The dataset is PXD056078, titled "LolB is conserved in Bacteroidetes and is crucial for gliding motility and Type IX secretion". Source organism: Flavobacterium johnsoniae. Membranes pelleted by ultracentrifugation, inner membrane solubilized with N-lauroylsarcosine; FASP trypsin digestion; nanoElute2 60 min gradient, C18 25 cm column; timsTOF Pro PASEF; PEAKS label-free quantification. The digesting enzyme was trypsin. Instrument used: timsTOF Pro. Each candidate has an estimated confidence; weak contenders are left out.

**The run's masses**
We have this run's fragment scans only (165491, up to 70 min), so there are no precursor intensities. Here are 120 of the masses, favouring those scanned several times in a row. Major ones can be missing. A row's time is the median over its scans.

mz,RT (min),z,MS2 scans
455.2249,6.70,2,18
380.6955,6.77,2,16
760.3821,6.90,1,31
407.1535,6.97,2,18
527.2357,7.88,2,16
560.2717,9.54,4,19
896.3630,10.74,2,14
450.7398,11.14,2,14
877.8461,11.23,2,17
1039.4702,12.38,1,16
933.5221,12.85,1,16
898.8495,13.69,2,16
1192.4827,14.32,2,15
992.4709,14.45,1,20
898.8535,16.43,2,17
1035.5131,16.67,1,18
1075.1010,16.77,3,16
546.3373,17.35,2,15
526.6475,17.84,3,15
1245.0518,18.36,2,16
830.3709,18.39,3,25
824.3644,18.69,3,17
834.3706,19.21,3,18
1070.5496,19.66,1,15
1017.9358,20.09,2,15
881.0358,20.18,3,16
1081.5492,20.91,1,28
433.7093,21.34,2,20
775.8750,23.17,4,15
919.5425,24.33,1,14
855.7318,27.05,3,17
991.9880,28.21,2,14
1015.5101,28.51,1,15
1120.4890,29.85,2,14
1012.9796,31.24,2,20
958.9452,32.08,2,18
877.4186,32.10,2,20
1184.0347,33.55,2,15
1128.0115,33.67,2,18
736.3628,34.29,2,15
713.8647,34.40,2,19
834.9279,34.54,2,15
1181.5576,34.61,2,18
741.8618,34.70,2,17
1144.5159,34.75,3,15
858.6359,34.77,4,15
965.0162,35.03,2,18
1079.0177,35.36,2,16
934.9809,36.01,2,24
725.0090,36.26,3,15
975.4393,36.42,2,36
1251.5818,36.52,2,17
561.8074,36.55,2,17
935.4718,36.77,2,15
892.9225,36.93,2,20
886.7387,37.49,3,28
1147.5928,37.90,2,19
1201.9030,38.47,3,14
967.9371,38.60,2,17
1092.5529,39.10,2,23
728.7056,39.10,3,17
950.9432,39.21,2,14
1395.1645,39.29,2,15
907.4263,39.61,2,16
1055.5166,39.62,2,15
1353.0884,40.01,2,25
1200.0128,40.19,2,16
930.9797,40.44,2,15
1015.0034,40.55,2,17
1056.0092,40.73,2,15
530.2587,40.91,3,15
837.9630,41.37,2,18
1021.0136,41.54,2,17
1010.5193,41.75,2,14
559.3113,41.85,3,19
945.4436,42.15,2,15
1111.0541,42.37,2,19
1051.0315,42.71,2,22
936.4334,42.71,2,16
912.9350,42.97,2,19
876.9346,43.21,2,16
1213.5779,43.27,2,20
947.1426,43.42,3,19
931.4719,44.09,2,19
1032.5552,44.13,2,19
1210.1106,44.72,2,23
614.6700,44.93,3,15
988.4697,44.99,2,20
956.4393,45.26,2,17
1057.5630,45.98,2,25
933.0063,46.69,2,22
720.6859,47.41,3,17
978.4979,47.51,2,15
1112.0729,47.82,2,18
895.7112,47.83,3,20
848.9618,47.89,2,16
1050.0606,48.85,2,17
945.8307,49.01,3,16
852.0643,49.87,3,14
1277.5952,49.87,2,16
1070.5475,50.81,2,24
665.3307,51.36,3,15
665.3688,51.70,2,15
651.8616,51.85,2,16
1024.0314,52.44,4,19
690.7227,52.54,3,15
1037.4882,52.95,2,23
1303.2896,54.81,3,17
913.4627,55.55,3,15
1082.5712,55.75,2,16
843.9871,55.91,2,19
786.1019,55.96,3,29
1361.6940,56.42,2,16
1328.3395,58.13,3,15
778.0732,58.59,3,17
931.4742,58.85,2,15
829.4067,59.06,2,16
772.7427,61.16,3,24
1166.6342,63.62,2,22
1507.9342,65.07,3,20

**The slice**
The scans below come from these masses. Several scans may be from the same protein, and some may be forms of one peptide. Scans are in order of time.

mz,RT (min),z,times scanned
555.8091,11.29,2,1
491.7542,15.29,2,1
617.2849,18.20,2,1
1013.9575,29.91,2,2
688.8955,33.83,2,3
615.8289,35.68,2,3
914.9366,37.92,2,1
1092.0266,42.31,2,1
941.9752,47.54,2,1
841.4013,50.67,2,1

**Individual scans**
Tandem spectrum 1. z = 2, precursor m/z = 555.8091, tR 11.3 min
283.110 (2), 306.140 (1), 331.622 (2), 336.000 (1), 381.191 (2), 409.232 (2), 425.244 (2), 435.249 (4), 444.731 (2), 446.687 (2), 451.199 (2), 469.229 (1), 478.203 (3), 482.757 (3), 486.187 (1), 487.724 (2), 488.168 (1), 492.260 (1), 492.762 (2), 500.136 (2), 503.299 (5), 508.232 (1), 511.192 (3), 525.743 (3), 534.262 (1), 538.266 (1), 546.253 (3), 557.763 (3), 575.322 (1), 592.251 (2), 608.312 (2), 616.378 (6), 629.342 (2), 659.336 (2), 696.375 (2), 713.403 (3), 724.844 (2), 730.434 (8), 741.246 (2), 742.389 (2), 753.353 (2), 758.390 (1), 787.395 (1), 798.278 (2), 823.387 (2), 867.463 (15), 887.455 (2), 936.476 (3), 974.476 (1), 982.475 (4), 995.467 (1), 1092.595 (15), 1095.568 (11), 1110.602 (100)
Sequence: KDHNLTLNR
Chance of being right: 99%
What each peak is: 503.299: y4; 616.378: y5; 730.434: y6; 867.463: y7; 381.191: b3; 608.312: b5; 936.476: b8; 713.403: y6-NH3; 425.244: y7-H2O^2; 482.757: y8-H2O^2; 478.203: b4-NH3; 1110.602: p

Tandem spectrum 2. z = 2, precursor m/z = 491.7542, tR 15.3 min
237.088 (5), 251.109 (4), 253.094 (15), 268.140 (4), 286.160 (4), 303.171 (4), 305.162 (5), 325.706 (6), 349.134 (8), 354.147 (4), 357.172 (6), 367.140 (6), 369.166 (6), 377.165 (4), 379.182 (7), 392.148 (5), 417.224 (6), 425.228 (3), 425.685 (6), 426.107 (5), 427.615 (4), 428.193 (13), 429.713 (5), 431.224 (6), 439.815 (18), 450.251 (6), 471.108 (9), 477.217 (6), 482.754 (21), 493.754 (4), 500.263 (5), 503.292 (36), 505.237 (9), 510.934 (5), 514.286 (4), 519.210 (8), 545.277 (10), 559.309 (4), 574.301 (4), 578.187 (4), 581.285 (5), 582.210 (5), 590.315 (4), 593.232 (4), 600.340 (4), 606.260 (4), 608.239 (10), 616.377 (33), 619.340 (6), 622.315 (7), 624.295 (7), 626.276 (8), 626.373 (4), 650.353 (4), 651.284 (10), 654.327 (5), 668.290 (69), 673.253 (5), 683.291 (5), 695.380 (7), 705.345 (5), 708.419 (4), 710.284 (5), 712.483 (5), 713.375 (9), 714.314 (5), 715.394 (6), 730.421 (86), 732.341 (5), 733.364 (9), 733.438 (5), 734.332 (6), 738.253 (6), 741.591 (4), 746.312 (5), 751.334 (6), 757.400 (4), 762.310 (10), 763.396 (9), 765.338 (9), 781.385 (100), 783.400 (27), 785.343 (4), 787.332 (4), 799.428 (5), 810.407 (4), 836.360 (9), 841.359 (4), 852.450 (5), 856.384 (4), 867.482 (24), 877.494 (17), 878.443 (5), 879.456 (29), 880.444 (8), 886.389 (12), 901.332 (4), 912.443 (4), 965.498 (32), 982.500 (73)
Compared with scan 1, this peptide measures about 128.11 Da lighter. Recurring here: that scan's y4, y5, y6 and y7.
Sequence: DHNLTLNR
Chance of being right: 95%
What each peak is: 503.292: y4; 616.377: y5; 730.421: y6; 867.482: y7; 253.094: b2; 367.140: b3; 482.754: p-H2O^2

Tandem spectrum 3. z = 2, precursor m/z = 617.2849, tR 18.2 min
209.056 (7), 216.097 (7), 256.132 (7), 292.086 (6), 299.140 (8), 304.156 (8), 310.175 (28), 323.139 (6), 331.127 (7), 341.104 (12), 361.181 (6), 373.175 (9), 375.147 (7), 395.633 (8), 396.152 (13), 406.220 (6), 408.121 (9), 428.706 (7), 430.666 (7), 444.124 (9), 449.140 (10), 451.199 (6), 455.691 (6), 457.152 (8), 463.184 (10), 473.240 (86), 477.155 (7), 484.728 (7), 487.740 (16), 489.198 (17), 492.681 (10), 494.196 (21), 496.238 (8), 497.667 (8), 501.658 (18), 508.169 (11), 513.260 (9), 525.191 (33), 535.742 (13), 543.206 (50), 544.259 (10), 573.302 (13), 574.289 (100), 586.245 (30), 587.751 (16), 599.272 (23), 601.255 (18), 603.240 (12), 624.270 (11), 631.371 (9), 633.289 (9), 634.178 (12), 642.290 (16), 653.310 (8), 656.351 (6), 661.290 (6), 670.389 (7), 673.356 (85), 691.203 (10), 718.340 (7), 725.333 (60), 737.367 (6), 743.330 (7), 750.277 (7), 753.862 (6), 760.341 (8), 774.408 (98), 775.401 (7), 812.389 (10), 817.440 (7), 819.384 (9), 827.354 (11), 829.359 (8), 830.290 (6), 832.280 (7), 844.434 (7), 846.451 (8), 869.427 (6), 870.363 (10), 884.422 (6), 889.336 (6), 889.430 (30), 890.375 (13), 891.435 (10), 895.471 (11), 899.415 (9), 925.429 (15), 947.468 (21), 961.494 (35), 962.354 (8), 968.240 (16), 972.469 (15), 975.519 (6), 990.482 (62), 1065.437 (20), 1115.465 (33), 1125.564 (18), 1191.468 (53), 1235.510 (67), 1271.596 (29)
Sequence: ENTDTVTYYK
Chance of being right: 99%
What each peak is: 310.175: y2; 473.240: y3; 574.289: y4; 673.356: y5; 774.408: y6; 889.430: y7; 990.482: y8; 972.469: y8-H2O; 544.259: y9-NH3^2; 543.206: b5-H2O; 743.330: b7-H2O; 216.097: a2; 331.127: int NTD

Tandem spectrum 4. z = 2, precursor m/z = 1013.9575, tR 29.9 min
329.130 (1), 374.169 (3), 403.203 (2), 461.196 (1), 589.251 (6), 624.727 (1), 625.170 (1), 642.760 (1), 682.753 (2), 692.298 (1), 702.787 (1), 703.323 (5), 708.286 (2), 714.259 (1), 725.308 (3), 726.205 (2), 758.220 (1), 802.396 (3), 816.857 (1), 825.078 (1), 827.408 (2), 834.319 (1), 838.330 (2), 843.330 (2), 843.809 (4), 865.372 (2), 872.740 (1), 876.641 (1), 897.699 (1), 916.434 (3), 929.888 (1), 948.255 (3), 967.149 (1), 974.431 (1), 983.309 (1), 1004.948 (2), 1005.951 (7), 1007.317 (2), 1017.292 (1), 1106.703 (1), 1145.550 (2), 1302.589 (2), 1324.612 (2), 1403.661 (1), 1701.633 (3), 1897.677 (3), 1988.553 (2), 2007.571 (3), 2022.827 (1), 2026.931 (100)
Sequence: TNSASYTGTEVNVNWNNR
Chance of being right: 90%
What each peak is: 403.203: y3; 703.323: y5; 802.396: y6; 916.434: y7; 1403.661: y12; 374.169: b4; 461.196: b5; 725.308: b7; 1324.612: b13; 708.286: b7-NH3; 865.372: b9-H2O; 1004.948: p-H2O^2

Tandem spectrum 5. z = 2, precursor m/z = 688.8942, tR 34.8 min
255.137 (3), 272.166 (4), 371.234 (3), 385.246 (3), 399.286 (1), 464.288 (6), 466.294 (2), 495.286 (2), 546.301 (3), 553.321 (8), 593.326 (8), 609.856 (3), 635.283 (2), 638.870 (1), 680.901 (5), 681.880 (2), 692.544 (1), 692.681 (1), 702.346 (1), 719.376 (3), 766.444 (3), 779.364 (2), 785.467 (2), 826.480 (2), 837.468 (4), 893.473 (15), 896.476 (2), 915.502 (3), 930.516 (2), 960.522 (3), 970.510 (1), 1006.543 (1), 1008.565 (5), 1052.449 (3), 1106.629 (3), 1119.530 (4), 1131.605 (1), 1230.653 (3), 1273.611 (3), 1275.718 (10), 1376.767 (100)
Sequence: TGIVLGKDEGFLK
Chance of being right: 99%
What each peak is: 464.288: y4; 593.326: y5; 893.473: y8; 1006.543: y9; 553.321: y10^2; 609.856: y11^2; 1275.718: y12; 371.234: b4; 970.510: b10; 1230.653: b12; 466.294: b5-H2O; 766.444: b8-H2O; 896.476: b9-NH3; 1376.767: p

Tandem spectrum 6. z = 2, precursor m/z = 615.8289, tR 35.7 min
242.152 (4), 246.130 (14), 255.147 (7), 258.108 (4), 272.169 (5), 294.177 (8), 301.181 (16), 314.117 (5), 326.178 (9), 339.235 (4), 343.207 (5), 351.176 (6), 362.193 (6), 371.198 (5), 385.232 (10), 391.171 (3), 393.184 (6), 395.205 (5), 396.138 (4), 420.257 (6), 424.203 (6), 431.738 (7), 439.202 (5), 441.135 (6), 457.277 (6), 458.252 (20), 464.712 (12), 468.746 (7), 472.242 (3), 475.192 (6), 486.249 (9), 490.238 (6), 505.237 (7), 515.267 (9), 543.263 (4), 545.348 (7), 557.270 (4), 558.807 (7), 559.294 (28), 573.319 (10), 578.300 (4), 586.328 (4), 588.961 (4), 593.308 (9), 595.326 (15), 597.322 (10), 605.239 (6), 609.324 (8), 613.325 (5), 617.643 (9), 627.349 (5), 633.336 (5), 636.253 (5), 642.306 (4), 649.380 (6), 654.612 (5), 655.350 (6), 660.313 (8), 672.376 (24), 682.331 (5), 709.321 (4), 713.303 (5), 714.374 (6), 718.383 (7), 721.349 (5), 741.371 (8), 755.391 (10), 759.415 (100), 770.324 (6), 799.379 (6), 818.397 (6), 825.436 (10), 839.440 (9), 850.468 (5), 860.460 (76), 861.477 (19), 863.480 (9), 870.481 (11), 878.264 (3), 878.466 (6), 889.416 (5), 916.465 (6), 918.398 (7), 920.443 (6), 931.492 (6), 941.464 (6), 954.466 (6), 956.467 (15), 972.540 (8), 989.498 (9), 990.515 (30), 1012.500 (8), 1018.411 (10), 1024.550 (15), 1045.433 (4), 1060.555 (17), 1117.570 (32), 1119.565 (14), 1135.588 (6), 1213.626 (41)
Sequence: LGAETSLTWPR
Chance of being right: 99%
What each peak is: 272.169: y2; 458.252: y3; 559.294: y4; 672.376: y5; 759.415: y6; 860.460: y7; 989.498: y8; 1060.555: y9; 1117.570: y10; 242.152: b3; 371.198: b4; 472.242: b5; 255.147: y2-NH3; 655.350: y5-NH3; 486.249: y8-H2O^2; 755.391: b8-H2O; 941.464: b9-H2O; 258.108: int GAE

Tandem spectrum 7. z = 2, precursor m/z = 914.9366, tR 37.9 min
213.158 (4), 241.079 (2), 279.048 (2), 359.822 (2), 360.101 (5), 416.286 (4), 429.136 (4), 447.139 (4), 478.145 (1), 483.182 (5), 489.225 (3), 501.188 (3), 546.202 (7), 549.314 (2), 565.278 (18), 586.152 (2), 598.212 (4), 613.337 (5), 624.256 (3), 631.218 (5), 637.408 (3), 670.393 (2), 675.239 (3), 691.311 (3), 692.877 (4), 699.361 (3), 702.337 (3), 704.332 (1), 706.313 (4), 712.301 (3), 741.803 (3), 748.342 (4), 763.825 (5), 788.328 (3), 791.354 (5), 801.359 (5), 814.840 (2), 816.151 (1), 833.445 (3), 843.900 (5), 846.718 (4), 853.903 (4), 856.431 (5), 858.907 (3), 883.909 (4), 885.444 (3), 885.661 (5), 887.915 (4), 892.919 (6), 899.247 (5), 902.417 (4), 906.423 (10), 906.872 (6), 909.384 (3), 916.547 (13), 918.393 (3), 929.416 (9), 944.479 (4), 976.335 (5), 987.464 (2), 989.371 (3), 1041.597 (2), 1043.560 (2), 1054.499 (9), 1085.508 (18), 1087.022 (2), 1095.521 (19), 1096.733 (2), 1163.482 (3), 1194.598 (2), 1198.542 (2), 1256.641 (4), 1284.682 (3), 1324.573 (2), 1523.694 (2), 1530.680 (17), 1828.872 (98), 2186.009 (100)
Sequence: not identified

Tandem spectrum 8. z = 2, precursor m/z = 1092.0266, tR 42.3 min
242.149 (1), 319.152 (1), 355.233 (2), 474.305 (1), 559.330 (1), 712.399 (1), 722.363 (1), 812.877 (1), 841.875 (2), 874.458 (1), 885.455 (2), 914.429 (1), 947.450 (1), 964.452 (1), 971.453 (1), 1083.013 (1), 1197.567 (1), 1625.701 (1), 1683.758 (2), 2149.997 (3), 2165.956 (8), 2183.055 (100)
Sequence: QLIFGPTYNYTYTNTMQK
Chance of being right: 60%
What each peak is: 722.363: y6; 812.877: y13^2; 971.453: y16^2; 242.149: b2; 355.233: b3; 559.330: b5; 1083.013: p-H2O^2; 2183.055: p

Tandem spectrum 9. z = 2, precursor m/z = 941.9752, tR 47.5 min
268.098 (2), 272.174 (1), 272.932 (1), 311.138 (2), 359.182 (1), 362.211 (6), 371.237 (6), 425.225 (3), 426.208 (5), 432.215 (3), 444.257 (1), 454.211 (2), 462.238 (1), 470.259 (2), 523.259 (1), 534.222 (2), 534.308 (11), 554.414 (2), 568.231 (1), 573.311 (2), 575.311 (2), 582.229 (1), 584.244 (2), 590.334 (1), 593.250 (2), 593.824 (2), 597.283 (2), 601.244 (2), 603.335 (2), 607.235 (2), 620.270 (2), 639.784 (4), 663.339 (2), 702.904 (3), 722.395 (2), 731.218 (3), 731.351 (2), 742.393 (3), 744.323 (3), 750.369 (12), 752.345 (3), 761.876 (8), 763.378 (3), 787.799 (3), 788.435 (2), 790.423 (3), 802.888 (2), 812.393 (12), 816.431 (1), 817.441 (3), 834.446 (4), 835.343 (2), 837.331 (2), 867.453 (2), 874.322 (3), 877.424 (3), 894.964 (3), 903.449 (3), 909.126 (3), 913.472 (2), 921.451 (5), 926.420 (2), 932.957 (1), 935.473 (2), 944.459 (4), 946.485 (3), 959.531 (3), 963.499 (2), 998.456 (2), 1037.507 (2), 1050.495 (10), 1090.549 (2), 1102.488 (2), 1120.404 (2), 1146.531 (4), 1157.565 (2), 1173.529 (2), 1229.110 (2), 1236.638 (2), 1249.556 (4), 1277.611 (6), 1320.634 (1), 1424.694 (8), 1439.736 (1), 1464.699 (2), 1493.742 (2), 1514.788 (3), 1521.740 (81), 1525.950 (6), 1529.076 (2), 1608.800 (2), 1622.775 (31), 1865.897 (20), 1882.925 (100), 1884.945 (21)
Sequence: FITPFNIEGNSEYVPR
Chance of being right: 99%
What each peak is: 272.174: y2; 371.237: y3; 534.308: y4; 663.339: y5; 750.369: y6; 921.451: y8; 1050.495: y9; 1277.611: y11; 1424.694: y12; 1521.740: y13; 1622.775: y14; 362.211: b3; 903.449: y8-H2O; 1146.531: y10-NH3; 802.888: y14-H2O^2; 816.431: b7-NH3; 932.957: p-H2O^2

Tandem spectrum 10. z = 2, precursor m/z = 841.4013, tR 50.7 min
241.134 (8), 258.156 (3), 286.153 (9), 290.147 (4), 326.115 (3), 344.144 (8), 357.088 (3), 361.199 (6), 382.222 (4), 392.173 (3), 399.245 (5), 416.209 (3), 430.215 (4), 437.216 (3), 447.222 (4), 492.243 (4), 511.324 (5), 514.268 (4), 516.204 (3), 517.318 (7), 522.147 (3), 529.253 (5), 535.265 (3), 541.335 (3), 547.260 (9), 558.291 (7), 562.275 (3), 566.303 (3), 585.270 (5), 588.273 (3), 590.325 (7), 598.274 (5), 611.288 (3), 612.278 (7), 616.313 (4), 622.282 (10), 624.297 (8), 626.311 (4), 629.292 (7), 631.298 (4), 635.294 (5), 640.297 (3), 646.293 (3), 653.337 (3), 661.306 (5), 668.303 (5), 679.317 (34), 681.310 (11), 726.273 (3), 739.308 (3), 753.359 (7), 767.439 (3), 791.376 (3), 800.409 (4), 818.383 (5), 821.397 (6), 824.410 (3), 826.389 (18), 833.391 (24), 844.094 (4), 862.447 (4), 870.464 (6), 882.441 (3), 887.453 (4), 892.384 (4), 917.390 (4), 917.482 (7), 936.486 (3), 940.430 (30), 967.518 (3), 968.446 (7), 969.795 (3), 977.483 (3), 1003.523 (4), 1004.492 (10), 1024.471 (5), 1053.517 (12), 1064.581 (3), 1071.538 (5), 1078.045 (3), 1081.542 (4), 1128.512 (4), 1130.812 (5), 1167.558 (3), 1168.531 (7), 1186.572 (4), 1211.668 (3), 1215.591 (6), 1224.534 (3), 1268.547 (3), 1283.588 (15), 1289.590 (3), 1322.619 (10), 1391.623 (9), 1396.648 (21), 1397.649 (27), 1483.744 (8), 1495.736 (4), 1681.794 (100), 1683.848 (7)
Sequence: WVIDDINFGSSSWR
Chance of being right: 99%
What each peak is: 361.199: y2; 535.265: y4; 622.282: y5; 679.317: y6; 826.389: y7; 940.430: y8; 1053.517: y9; 1168.531: y10; 1283.588: y11; 1396.648: y12; 1495.736: y13; 286.153: b2; 399.245: b3; 514.268: b4; 629.292: b5; 430.215: y3-H2O; 661.306: y6-H2O; 611.288: b5-H2O; 258.156: a2; 1681.794: p; 344.144: int IDD; 1397.649: y12 isotope

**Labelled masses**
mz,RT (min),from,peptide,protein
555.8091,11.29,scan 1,KDHNLTLNR,Surface antigen (D15) (A5FIP1)
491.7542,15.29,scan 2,DHNLTLNR,Surface antigen (D15) (A5FIP1)
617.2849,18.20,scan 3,ENTDTVTYYK,TIGR01777 family protein (A5FNW5)
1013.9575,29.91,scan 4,TNSASYTGTEVNVNWNNR,Surface antigen (D15) (A5FIP1)
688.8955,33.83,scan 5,TGIVLGKDEGFLK,TIGR01777 family protein (A5FNW5)
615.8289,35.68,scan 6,LGAETSLTWPR,Surface antigen (D15) (A5FIP1)
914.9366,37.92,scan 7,unknown,-
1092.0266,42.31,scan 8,QLIFGPTYNYTYTNTMQK (uncertain),"Surface antigen (D15) (A5FIP1), if the peptide is right"
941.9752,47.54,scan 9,FITPFNIEGNSEYVPR,Surface antigen (D15) (A5FIP1)
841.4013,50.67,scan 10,WVIDDINFGSSSWR,Surface antigen (D15) (A5FIP1)

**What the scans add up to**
- Scans 1, 2, 4, 6, 9 and 10: 6 peptides of Surface antigen (D15) (Fjoh_1900, A5FIP1). These scans cover residues 315-323, 369-386, 419-445 and 745-758 of its 772 residues. Scan 8 may belong here too.
- Scans 3 and 5: 2 peptides of TIGR01777 family protein (Fjoh_0064, A5FNW5). These scans cover residues 38-47 and 167-179 of its 303 residues.